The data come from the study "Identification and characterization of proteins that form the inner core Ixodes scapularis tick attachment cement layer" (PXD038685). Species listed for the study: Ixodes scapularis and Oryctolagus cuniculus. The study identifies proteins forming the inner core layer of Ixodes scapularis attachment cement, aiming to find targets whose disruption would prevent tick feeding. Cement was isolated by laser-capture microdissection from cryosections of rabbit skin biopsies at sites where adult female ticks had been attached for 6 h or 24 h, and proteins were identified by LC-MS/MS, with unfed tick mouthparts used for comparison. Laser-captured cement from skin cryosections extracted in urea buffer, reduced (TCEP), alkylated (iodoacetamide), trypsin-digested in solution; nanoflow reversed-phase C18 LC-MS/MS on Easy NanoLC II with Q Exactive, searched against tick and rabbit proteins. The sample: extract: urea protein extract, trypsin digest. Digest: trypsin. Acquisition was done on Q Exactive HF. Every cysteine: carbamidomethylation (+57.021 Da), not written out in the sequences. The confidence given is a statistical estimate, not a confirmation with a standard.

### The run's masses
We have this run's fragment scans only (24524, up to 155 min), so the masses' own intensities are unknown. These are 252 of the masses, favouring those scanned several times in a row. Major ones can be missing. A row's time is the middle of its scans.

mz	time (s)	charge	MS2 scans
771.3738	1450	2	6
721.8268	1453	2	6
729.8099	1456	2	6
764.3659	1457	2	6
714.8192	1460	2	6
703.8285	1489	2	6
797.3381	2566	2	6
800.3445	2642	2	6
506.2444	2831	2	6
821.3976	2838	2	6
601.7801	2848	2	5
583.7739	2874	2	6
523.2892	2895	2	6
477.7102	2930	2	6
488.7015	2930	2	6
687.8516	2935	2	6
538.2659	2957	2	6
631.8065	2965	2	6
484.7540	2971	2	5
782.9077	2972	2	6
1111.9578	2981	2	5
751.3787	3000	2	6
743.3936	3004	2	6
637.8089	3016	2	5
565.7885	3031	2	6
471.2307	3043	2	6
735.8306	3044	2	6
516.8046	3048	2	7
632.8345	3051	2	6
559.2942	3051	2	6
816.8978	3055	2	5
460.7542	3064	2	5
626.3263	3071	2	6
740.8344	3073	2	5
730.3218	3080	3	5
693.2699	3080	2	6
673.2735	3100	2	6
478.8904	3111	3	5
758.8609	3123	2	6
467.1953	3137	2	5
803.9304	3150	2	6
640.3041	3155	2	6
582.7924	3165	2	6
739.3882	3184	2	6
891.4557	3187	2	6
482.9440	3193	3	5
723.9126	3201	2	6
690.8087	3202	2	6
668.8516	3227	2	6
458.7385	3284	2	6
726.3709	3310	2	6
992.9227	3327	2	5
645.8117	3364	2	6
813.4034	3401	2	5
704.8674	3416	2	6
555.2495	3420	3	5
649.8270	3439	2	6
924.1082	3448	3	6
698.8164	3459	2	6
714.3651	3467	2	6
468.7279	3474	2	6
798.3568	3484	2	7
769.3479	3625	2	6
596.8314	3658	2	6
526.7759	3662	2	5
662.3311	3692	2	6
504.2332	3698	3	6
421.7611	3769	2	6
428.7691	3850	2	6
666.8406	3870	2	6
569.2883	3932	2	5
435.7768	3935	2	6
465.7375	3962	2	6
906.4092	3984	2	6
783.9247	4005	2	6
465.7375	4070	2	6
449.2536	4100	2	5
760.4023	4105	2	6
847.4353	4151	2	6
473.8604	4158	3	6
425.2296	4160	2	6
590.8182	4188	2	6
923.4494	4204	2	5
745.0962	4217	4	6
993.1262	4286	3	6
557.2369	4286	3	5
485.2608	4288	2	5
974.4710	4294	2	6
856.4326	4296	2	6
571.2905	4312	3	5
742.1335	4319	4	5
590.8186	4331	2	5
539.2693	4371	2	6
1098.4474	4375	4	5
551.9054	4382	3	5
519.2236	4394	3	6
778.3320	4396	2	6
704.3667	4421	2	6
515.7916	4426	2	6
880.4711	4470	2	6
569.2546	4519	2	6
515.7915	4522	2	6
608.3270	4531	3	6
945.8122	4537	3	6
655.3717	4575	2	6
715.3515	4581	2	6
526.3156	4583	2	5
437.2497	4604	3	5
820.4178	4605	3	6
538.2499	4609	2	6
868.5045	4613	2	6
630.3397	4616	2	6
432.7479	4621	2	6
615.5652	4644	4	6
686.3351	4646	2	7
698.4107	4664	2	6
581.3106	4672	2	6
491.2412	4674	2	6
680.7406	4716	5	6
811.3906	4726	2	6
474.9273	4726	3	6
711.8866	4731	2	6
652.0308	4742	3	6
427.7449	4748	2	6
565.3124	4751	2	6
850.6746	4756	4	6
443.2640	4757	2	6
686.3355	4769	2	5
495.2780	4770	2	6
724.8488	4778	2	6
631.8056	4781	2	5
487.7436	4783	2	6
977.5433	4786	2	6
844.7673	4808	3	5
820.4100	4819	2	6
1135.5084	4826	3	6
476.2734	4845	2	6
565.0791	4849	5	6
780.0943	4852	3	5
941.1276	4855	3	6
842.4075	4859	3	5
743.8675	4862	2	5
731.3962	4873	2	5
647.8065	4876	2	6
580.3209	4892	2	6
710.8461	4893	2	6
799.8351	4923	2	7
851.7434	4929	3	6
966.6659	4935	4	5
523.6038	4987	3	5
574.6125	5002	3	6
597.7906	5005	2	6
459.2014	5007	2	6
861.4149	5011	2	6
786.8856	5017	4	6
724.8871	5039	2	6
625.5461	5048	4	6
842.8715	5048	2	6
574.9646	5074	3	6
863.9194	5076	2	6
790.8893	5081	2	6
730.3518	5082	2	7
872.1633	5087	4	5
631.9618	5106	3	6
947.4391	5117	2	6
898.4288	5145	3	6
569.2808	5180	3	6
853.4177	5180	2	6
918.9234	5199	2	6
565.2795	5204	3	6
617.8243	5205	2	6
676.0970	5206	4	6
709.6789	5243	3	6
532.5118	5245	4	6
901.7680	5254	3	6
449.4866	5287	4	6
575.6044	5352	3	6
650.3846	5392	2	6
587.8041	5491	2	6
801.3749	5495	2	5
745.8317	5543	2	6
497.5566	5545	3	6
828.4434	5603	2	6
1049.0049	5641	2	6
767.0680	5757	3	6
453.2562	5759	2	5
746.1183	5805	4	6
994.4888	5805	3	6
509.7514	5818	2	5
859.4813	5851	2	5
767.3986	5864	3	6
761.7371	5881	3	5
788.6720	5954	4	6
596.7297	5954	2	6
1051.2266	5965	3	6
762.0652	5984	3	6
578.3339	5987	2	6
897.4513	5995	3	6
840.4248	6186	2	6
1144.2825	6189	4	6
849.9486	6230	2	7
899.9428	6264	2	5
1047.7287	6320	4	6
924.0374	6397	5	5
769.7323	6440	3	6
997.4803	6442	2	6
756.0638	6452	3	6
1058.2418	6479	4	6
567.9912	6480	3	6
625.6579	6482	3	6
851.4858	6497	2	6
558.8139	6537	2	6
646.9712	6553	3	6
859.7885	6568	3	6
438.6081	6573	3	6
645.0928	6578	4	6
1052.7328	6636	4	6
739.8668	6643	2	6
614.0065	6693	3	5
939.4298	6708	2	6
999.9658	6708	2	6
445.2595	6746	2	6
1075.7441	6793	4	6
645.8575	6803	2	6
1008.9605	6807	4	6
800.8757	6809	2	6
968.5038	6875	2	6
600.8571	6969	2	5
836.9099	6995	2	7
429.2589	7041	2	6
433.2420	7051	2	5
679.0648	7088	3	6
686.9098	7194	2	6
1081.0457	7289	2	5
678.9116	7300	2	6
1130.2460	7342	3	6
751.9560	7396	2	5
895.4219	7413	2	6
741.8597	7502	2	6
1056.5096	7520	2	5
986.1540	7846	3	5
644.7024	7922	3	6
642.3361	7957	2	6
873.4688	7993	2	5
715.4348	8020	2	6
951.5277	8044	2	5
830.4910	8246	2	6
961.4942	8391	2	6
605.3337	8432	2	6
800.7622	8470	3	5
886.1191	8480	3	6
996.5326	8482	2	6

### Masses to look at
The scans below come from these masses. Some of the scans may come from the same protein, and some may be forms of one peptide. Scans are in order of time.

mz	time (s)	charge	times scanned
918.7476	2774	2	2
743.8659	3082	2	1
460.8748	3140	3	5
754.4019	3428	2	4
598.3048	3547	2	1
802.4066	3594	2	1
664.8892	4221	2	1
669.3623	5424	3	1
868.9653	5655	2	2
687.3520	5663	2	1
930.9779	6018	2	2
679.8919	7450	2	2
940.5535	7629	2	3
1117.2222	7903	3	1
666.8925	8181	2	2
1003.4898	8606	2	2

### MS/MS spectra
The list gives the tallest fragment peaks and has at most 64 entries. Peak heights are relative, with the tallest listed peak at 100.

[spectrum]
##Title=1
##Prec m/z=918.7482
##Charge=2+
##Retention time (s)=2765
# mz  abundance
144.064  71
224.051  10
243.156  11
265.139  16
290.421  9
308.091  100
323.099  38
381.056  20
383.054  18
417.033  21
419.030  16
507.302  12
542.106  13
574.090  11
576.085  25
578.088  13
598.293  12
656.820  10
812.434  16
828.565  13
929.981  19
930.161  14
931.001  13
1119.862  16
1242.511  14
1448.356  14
Assignment: no peptide assigned

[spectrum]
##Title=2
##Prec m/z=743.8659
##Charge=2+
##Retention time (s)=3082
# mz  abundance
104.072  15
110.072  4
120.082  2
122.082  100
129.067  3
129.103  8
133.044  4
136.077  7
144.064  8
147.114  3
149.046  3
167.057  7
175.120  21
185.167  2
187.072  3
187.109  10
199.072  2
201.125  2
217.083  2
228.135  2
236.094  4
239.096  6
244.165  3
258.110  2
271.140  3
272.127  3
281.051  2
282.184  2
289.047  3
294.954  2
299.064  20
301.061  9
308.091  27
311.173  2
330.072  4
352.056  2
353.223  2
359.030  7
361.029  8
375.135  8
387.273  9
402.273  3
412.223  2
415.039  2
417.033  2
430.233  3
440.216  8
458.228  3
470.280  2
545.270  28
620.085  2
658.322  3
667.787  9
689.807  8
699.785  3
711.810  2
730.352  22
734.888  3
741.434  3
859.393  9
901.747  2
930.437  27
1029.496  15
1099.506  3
Assignment: AGESLVAEGQPGSER
Conf.: firm, 99%
Could also be: none close
From: Putative spectrin beta chain (A0A4D5RSV6)
Fragment matches: b2 at 129.067, y1 at 175.120, b3 at 258.110, a5 at 430.233, b5-H2O at 440.216, b5 at 458.228, y5 at 545.270, y7 at 730.352, y8 at 859.393, y9 at 930.437, y10 at 1029.496

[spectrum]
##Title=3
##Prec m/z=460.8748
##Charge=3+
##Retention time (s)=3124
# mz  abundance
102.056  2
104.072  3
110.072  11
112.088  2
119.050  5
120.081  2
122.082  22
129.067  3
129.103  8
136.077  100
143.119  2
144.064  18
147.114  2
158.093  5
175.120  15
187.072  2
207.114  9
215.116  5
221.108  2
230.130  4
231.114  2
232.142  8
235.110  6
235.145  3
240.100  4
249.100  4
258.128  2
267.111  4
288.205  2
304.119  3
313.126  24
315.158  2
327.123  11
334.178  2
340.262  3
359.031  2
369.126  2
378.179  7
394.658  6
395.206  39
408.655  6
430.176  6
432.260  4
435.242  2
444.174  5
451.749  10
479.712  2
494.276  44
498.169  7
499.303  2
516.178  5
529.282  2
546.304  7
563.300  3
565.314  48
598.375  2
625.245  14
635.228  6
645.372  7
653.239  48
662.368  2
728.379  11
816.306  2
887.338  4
Assignment: unidentified

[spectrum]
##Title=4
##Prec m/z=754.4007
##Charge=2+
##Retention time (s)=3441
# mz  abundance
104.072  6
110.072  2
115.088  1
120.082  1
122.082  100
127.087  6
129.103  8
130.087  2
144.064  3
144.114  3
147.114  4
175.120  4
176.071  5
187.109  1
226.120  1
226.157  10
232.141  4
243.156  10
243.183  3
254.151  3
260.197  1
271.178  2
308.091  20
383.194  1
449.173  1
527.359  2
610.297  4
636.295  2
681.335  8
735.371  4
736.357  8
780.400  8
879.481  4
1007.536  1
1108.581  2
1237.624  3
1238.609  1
Assignment: no reliable match

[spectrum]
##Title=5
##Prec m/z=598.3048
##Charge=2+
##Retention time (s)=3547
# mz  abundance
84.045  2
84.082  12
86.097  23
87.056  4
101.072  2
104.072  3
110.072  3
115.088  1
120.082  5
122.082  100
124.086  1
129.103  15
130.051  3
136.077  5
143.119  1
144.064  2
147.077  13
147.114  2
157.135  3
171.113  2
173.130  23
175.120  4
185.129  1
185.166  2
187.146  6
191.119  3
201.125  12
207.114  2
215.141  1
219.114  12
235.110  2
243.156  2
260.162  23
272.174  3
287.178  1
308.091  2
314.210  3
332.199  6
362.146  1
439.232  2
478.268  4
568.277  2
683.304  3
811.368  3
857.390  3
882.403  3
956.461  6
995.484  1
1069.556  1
Assignment: SIIAQDETYR
Conf.: firm, 99%
Could also be: none close
From: Putative spectrin beta chain (A0A4D5RSV6)
Fragment matches: imm(E-H2O) at 84.045, imm(L/I) at 86.097, imm(Q) at 101.072, imm(Y) at 136.077, a2 at 173.130, y1 at 175.120, b2 at 201.125, b3 at 314.210, y3 at 439.232, y4 at 568.277, y5 at 683.304, y6 at 811.368, y7 at 882.403, y8 at 995.484

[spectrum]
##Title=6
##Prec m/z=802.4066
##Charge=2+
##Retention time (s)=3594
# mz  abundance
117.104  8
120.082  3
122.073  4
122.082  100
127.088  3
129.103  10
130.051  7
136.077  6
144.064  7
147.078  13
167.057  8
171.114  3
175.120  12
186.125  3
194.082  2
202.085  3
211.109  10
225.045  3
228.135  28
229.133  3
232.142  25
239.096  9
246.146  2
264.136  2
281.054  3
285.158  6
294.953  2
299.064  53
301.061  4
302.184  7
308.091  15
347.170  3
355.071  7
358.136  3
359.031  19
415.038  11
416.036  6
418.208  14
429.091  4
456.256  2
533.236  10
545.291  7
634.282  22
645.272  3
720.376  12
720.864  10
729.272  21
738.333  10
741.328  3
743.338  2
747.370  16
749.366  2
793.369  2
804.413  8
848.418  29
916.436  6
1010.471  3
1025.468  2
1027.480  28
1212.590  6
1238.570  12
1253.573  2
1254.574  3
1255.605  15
Assignment: no peptide assigned

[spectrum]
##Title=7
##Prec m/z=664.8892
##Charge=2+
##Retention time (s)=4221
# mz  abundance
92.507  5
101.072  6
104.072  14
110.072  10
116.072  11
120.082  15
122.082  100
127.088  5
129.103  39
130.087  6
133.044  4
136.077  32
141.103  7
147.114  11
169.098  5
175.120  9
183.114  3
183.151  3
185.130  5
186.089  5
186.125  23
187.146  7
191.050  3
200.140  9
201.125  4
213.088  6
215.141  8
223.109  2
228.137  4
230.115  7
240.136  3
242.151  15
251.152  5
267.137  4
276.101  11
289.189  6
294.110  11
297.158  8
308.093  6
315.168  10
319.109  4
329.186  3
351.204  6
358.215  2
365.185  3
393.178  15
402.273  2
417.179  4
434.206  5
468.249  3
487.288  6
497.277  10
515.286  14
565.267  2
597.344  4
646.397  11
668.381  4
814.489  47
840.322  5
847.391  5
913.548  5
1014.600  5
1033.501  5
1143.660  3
Assignment: GKETVPAPFIAAK
Conf.: firm, 99%
Could also be: none close
From: Outer dense fiber protein 3 (IscW_ISCW000405, B7P354)
Fragment matches: imm(F) at 120.082, y1-H2O at 129.103, y1-NH3 at 130.087, y1 at 147.114, b2-NH3 at 169.098, b2 at 186.125, y2-H2O at 200.140, y2-NH3 at 201.125, y3 at 289.189, b3-H2O at 297.158, b3 at 315.168, PFI internal at 358.215, y4 at 402.273, a5 at 487.288, b5-H2O at 497.277, b5 at 515.286, PAPFIA internal at 597.344, y6 at 646.397, y8 at 814.489, y9 at 913.548, y10 at 1014.600

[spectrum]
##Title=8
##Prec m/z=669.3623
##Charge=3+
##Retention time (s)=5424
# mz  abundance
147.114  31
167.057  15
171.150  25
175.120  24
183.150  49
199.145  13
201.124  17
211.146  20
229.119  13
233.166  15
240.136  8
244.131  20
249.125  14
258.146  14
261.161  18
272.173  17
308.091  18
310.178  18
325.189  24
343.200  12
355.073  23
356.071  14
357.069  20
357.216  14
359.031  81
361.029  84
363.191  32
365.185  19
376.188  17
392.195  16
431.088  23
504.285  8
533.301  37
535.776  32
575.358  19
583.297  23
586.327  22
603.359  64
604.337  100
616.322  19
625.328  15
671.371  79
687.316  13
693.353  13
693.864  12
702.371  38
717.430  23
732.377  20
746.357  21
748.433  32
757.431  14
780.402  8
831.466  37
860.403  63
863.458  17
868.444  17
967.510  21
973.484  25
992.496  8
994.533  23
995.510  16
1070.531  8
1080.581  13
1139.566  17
Assignment: KDLFVPGPGTYNIAGLSEK
Conf.: firm, 99%
Could also be: none close
From: Outer dense fiber protein 3 (IscW_ISCW000405, B7P354)
Fragment matches: y1 at 147.114, b2 at 244.131, y2-H2O at 258.146, b3 at 357.216, y3 at 363.191, DLF internal at 376.188, b4 at 504.285, y5 at 533.301, a5 at 575.358, b5-NH3 at 586.327, b5 at 603.359, y6 at 604.337, y12-H2O++ at 616.322, y12++ at 625.328, b13-NH3++ at 693.353, y14-NH3++ at 693.864, y14++ at 702.371, y7 at 717.430, b7 at 757.431, y8 at 831.466, y9 at 994.533

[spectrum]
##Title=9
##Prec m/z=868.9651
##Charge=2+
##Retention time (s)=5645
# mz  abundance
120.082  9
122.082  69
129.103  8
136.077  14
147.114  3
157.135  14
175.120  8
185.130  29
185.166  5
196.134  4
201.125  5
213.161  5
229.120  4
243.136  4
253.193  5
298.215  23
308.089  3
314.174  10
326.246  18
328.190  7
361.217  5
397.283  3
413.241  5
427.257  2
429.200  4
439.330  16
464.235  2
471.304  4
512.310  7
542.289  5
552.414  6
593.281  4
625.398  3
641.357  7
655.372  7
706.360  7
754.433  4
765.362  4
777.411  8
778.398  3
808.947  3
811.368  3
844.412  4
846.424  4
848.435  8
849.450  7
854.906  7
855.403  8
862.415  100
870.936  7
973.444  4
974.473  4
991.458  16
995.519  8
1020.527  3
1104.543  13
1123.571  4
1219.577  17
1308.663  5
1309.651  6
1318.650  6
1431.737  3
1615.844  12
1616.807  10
Assignment: LAELGQQFAALEDTTK selected as M+2
Conf.: good, 90%
Could also be: none close
From: Putative spectrin beta chain (A0A4D5RSV6)
Fragment matches: imm(F) at 120.082, y1-H2O at 129.103, y1 at 147.114, a2 at 157.135, b2 at 185.130, b3 at 314.174, b4 at 427.257, y4 at 464.235, y5 at 593.281, y6 at 706.360, y7 at 777.411, y8 at 848.435, y9 at 995.519, y10 at 1123.571, y12 at 1308.663

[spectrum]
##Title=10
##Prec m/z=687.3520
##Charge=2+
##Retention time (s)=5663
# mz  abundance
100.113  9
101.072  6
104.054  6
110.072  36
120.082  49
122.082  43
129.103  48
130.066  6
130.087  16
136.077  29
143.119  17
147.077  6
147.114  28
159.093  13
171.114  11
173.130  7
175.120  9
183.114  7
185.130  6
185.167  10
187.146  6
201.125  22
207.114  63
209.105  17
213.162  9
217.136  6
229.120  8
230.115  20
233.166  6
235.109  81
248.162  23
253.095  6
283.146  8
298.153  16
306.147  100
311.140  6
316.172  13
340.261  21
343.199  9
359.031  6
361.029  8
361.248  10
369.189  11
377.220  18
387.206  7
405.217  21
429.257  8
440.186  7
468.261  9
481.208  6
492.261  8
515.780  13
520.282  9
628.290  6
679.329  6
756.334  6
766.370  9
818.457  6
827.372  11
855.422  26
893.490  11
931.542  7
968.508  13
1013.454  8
Assignment: DLDHFQAWLTK
Conf.: firm, 99%
Could also be: none close
From: Putative spectrin beta chain (A0A4D5RSV6)
Fragment matches: imm(Q) at 101.072, imm(H) at 110.072, imm(F) at 120.082, y1-H2O at 129.103, y1-NH3 at 130.087, y1 at 147.114, imm(W) at 159.093, a2 at 201.125, b2 at 229.120, y2 at 248.162, y3 at 361.248, b4 at 481.208, y8++ at 515.780, b6 at 756.334, b7 at 827.372, y7 at 893.490, b8 at 1013.454

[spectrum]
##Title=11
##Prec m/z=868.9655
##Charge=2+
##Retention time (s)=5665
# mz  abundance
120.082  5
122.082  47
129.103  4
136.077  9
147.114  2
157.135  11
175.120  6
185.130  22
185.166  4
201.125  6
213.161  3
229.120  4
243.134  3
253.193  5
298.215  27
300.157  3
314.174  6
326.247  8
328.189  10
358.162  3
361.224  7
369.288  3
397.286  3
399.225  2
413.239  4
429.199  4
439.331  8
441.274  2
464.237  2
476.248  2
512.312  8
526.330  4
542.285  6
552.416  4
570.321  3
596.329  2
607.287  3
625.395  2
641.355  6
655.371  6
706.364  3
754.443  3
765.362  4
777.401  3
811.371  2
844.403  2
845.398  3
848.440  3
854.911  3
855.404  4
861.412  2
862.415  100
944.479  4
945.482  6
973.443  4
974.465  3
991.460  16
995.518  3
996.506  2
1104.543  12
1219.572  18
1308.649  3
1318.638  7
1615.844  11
Assignment: LAELGQQFAALEDTTK selected as M+2
Conf.: good, 90%
Could also be: none close
From: Putative spectrin beta chain (A0A4D5RSV6)
Fragment matches: imm(F) at 120.082, y1-H2O at 129.103, y1 at 147.114, a2 at 157.135, b2 at 185.130, b3 at 314.174, y4 at 464.237, y6 at 706.364, y7 at 777.401, y8 at 848.440, y9 at 995.518, y12 at 1308.649

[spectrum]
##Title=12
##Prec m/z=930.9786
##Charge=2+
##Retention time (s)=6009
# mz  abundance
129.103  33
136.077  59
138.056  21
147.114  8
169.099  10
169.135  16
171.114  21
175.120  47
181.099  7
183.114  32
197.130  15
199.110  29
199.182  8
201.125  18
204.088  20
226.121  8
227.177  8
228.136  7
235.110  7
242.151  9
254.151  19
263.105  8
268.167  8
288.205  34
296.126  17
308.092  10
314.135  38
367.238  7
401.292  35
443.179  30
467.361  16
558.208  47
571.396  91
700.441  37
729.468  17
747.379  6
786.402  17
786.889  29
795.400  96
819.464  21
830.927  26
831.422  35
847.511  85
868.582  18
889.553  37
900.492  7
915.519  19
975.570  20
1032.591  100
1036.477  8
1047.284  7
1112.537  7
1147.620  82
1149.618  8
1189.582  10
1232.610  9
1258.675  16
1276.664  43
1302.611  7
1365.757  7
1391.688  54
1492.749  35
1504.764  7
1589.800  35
Assignment: LSAPTDEDGQFEGLLLR
Conf.: firm, 99%
Could also be: none close
From: Putative spectrin beta chain (A0A4D5RSV6)
Fragment matches: AP internal at 169.099, GL internal at 171.114, y1 at 175.120, PT-H2O internal at 181.099, b2-H2O at 183.114, PT internal at 199.110, LL-CO internal at 199.182, b2 at 201.125, LL internal at 227.177, b3-H2O at 254.151, y2 at 288.205, PTD-H2O internal at 296.126, PTD internal at 314.135, y3 at 401.292, PTDE internal at 443.179, PTDED internal at 558.208, y5 at 571.396, y6 at 700.441, y14-H2O++ at 786.402, y14-NH3++ at 786.889, y14++ at 795.400, y15++ at 830.927, y15++ isotope at 831.422, y7 at 847.511, y8 at 975.570, y9 at 1032.591, y10 at 1147.620, y11 at 1276.664, y12 at 1391.688, y13 at 1492.749, y14 at 1589.800

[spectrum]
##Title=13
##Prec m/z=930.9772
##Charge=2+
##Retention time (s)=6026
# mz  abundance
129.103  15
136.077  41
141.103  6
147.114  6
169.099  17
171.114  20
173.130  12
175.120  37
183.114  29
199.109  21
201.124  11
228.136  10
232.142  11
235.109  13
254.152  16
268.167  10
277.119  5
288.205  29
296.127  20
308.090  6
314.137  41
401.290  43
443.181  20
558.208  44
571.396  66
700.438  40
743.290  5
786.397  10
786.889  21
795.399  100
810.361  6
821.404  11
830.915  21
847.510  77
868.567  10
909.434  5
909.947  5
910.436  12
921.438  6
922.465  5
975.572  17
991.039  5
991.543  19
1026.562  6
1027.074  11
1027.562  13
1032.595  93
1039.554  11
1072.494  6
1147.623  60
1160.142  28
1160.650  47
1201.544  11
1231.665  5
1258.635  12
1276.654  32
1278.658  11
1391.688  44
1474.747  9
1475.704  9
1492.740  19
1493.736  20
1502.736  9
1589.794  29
The same precursor as scan 12 and at about the same time. Recurring here: that scan's y9, y10, y11, y12, y13, y14, y14++ and y15++.
Assignment: LSAPTDEDGQFEGLLLR
Conf.: firm, 99%
Could also be: none close
From: Putative spectrin beta chain (A0A4D5RSV6)
Fragment matches: AP-CO internal at 141.103, AP internal at 169.099, GL internal at 171.114, a2 at 173.130, y1 at 175.120, b2-H2O at 183.114, PT internal at 199.109, b2 at 201.124, b3-H2O at 254.152, FE internal at 277.119, y2 at 288.205, PTD-H2O internal at 296.127, PTD internal at 314.137, y3 at 401.290, PTDE internal at 443.181, PTDED internal at 558.208, y5 at 571.396, y6 at 700.438, y14-H2O++ at 786.397, y14-NH3++ at 786.889, y14++ at 795.399, y15++ at 830.915, y7 at 847.510, p-NH3++ at 922.465, y8 at 975.572, y9 at 1032.595, y10 at 1147.623, y11 at 1276.654, y12 at 1391.688, y13-NH3 at 1475.704, y13 at 1492.740, y13 isotope at 1493.736, y14 at 1589.794

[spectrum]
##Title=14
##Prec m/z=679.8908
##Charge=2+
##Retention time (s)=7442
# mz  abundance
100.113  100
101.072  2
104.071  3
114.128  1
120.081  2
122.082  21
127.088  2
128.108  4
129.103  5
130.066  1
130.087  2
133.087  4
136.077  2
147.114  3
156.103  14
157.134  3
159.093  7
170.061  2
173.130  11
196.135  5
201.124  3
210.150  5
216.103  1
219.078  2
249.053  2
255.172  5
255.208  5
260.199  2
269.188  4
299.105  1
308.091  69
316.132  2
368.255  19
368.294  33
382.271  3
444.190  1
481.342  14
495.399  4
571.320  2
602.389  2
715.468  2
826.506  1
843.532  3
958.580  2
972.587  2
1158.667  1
Assignment: TVWEQLTQLLK
Conf.: good, 90%
Could also be: none close
From: Putative spectrin beta chain (A0A4D5RSV6)
Fragment matches: imm(Q) at 101.072, y1-H2O at 129.103, y1-NH3 at 130.087, y1 at 147.114, imm(W) at 159.093, a2 at 173.130, b2 at 201.124, y2 at 260.199, y9-NH3++ at 571.320, y5 at 602.389, y6 at 715.468, y7-NH3 at 826.506, y7 at 843.532, y8 at 972.587, y9 at 1158.667

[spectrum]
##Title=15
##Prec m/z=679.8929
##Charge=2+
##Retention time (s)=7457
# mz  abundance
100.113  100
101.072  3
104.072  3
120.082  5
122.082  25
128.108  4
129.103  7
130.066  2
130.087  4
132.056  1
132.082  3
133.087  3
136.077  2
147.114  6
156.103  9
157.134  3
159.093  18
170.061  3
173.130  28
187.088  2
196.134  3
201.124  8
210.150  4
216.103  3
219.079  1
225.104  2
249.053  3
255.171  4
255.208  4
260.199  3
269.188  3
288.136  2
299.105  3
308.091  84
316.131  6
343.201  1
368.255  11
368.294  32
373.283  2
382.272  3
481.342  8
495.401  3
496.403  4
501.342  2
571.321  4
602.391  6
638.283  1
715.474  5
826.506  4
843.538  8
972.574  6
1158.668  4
The same precursor as scan 14 and at about the same time. Recurring here: that scan's b2, y1, y2, y5, y6, y7, y8 and y9.
Assignment: TVWEQLTQLLK
Conf.: firm, 99%
Could also be: none close
From: Putative spectrin beta chain (A0A4D5RSV6)
Fragment matches: imm(Q) at 101.072, y1-H2O at 129.103, y1-NH3 at 130.087, y1 at 147.114, imm(W) at 159.093, a2 at 173.130, b2 at 201.124, y2 at 260.199, QLT internal at 343.201, y3 at 373.283, y4 at 501.342, y9-NH3++ at 571.321, y5 at 602.391, y6 at 715.474, y7-NH3 at 826.506, y7 at 843.538, y8 at 972.574, y9 at 1158.668

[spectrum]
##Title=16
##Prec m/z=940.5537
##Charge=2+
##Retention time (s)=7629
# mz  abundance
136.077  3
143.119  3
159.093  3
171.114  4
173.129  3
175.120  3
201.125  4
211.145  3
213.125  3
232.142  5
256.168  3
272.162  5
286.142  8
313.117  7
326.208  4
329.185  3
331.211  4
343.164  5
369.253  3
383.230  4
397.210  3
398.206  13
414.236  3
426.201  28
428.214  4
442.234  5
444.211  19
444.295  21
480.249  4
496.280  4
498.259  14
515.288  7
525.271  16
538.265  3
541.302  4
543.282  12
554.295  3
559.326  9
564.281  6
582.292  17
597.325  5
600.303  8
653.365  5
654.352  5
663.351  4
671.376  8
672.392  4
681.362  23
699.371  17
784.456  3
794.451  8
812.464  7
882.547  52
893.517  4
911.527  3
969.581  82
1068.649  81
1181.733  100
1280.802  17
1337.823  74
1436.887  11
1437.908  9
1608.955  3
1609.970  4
Assignment: TGLGDVGVIVSPLIDIVGR
Conf.: firm, 99%
Could also be: none close
From: Uncharacterized protein (8041365, B7QHK4)
Fragment matches: GL-CO internal at 143.119, GL internal at 171.114, y1 at 175.120, PL internal at 211.145, y2 at 232.142, VGV internal at 256.168, b3 at 272.162, LGD internal at 286.142, b4 at 329.185, y3 at 331.211, GLGD internal at 343.164, VGVI internal at 369.253, b5-H2O at 426.201, b5 at 444.211, y4 at 444.295, a6 at 515.288, b6-H2O at 525.271, b6 at 543.282, y5 at 559.326, b7-H2O at 582.292, b7 at 600.303, a8 at 671.376, b8-H2O at 681.362, b8 at 699.371, b9-H2O at 794.451, b9 at 812.464, y8 at 882.547, b10-H2O at 893.517, b10 at 911.527, y9 at 969.581, y10 at 1068.649, y11 at 1181.733, y12 at 1280.802, y13 at 1337.823, y14 at 1436.887, y16 at 1608.955, y16 isotope at 1609.970

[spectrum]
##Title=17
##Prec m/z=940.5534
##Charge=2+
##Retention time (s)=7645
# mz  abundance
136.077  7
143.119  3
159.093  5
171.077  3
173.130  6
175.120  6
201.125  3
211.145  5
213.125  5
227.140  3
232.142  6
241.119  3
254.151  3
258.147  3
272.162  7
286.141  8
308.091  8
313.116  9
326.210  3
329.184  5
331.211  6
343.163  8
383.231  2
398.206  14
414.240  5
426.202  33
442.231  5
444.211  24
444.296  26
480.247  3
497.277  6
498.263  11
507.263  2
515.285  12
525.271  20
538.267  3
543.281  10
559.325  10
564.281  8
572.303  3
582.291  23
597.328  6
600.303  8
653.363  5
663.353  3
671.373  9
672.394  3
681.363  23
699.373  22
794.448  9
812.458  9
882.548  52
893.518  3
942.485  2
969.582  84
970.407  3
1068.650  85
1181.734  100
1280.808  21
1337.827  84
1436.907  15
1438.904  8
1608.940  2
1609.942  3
Same precursor as scan 16 and at about the same time. The peaks in common include scan 16's y8, y9, y10, y11, y12, y13, y14 and y16.
Assignment: TGLGDVGVIVSPLIDIVGR
Conf.: firm, 99%
Could also be: none close
From: Uncharacterized protein (8041365, B7QHK4)
Fragment matches: y1 at 175.120, PL internal at 211.145, y2 at 232.142, b3-H2O at 254.151, b3 at 272.162, LGD internal at 286.141, b4 at 329.184, y3 at 331.211, GLGD internal at 343.163, b5-H2O at 426.202, b5 at 444.211, y4 at 444.296, a6 at 515.285, b6-H2O at 525.271, b6 at 543.281, y5 at 559.325, b7-H2O at 582.291, b7 at 600.303, a8 at 671.373, b8-H2O at 681.363, b8 at 699.373, b9-H2O at 794.448, b9 at 812.458, y8 at 882.548, b10-H2O at 893.518, y9 at 969.582, y10 at 1068.650, y11 at 1181.734, y12 at 1280.808, y13 at 1337.827, y14 at 1436.907, y16 at 1608.940, y16 isotope at 1609.942

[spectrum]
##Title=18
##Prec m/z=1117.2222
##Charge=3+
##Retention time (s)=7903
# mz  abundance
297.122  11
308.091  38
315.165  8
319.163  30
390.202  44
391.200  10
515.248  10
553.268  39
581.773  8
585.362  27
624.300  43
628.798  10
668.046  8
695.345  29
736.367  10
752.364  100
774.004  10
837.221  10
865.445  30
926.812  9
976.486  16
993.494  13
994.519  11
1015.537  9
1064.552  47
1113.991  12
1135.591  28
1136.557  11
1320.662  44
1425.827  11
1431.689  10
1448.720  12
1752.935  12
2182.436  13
Assignment: QANFENDLQTLGSAVEAIQGQAAQLGAAYAGDK
Conf.: good, 90%
Could also be: none close
From: Putative spectrin beta chain (A0A4D5RSV6)
Fragment matches: b3-NH3 at 297.122, y3 at 319.163, y4 at 390.202, y5 at 553.268, y6 at 624.300, y7 at 695.345, y8 at 752.364, y9 at 865.445, y10-NH3 at 976.486, y10 at 993.494, y11 at 1064.552, y12 at 1135.591, y14 at 1320.662, y15-NH3 at 1431.689, y15 at 1448.720

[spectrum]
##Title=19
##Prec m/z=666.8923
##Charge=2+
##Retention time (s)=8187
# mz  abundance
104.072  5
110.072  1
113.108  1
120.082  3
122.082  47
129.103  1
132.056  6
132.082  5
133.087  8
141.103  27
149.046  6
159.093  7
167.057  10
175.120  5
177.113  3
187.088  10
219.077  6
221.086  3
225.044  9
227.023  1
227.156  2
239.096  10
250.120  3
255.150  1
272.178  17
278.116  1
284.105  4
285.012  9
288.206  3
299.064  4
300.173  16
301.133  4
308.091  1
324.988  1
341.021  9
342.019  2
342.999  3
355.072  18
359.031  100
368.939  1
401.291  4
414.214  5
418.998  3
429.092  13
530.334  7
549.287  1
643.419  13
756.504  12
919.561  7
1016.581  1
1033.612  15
Assignment: LWNYLLELLR
Conf.: firm, 99%
Could also be: none close
From: Putative spectrin beta chain (A0A4D5RSV6)
Fragment matches: imm(W) at 159.093, y1 at 175.120, a2 at 272.178, y2 at 288.206, b2 at 300.173, y3 at 401.291, b3 at 414.214, y4 at 530.334, y5 at 643.419, y6 at 756.504, y7 at 919.561, y8-NH3 at 1016.581, y8 at 1033.612

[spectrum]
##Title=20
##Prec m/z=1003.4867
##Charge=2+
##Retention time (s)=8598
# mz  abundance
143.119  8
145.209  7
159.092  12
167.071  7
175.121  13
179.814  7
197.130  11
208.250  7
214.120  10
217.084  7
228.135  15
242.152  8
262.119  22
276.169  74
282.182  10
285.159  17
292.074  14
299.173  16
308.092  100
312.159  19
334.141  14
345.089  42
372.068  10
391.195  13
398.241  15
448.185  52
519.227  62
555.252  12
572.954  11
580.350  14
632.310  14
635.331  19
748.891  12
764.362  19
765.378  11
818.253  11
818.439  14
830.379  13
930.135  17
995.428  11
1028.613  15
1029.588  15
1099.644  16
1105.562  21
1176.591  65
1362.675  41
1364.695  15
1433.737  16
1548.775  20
Assignment: DTLQDAWADLLELMDTR
Conf.: firm, 99%
Could also be: none close
From: Putative spectrin beta chain (A0A4D5RSV6)
Fragment matches: imm(W) at 159.092, y1 at 175.121, b2 at 217.084, y2 at 276.169, b3-H2O at 312.159, y3 at 391.195, b5-H2O at 555.252, y5 at 635.331, y6 at 764.362, b7 at 830.379, y9 at 1105.562, y10 at 1176.591, y11 at 1362.675, y12 at 1433.737, y13 at 1548.775

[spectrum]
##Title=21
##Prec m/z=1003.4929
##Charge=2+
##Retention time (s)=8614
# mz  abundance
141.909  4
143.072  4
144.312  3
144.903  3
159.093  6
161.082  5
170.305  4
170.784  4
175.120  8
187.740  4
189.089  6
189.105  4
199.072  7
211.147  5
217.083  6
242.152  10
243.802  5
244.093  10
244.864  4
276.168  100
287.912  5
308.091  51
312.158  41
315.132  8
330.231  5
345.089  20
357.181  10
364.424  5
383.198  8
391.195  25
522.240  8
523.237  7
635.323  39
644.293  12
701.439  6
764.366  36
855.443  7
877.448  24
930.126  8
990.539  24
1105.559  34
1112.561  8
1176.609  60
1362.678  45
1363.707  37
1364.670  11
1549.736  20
The same precursor as scan 20 and at about the same time. Recurring here: scan 20's y1, y2, y3, y5, y6, y9, y10 and y11.
Assignment: DTLQDAWADLLELMDTR
Conf.: good, 90%
Could also be: none close
From: Putative spectrin beta chain (A0A4D5RSV6)
Fragment matches: imm(W) at 159.093, y1 at 175.120, a2 at 189.089, b2-H2O at 199.072, b2 at 217.083, LQ internal at 242.152, QD internal at 244.093, y2 at 276.168, b3-H2O at 312.158, QDA internal at 315.132, LQD internal at 357.181, y3 at 391.195, y4 at 522.240, y5 at 635.323, b6 at 644.293, y6 at 764.366, y7 at 877.448, y8 at 990.539, y9 at 1105.559, y10 at 1176.609, y11 at 1362.678

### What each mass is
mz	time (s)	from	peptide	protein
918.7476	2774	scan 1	not assigned	-
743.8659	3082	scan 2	AGESLVAEGQPGSER	Putative spectrin beta chain (A0A4D5RSV6)
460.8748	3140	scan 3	not assigned	-
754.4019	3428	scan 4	not assigned	-
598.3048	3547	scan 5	SIIAQDETYR	Putative spectrin beta chain (A0A4D5RSV6)
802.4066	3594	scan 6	not assigned	-
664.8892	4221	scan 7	GKETVPAPFIAAK	Outer dense fiber protein 3 (B7P354)
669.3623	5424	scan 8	KDLFVPGPGTYNIAGLSEK	Outer dense fiber protein 3 (B7P354)
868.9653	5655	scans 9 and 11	LAELGQQFAALEDTTK selected as M+2	Putative spectrin beta chain (A0A4D5RSV6)
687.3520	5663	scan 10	DLDHFQAWLTK	Putative spectrin beta chain (A0A4D5RSV6)
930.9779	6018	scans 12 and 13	LSAPTDEDGQFEGLLLR	Putative spectrin beta chain (A0A4D5RSV6)
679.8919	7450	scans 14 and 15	TVWEQLTQLLK	Putative spectrin beta chain (A0A4D5RSV6)
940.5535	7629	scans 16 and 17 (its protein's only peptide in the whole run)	TGLGDVGVIVSPLIDIVGR	Uncharacterized protein (B7QHK4) (rests on one peptide)
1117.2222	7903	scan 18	QANFENDLQTLGSAVEAIQGQAAQLGAAYAGDK	Putative spectrin beta chain (A0A4D5RSV6)
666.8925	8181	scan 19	LWNYLLELLR	Putative spectrin beta chain (A0A4D5RSV6)
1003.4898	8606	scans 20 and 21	DTLQDAWADLLELMDTR	Putative spectrin beta chain (A0A4D5RSV6)

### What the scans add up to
- Scans 2, 5, 9, 10, 11, 12, 13, 14, 15, 18, 19, 20 and 21: 9 peptides of Putative spectrin beta chain (A0A4D5RSV6). These scans cover residues 485-494, 691-705, 1033-1043, 1061-1071, 1288-1297, 1348-1363, 1777-1793, 1842-1874 and 2211-2227 of its 2374 residues.
- Scans 7 and 8: 2 peptides of Outer dense fiber protein 3 (IscW_ISCW000405, B7P354). These scans cover residues 92-123 of its 418 residues.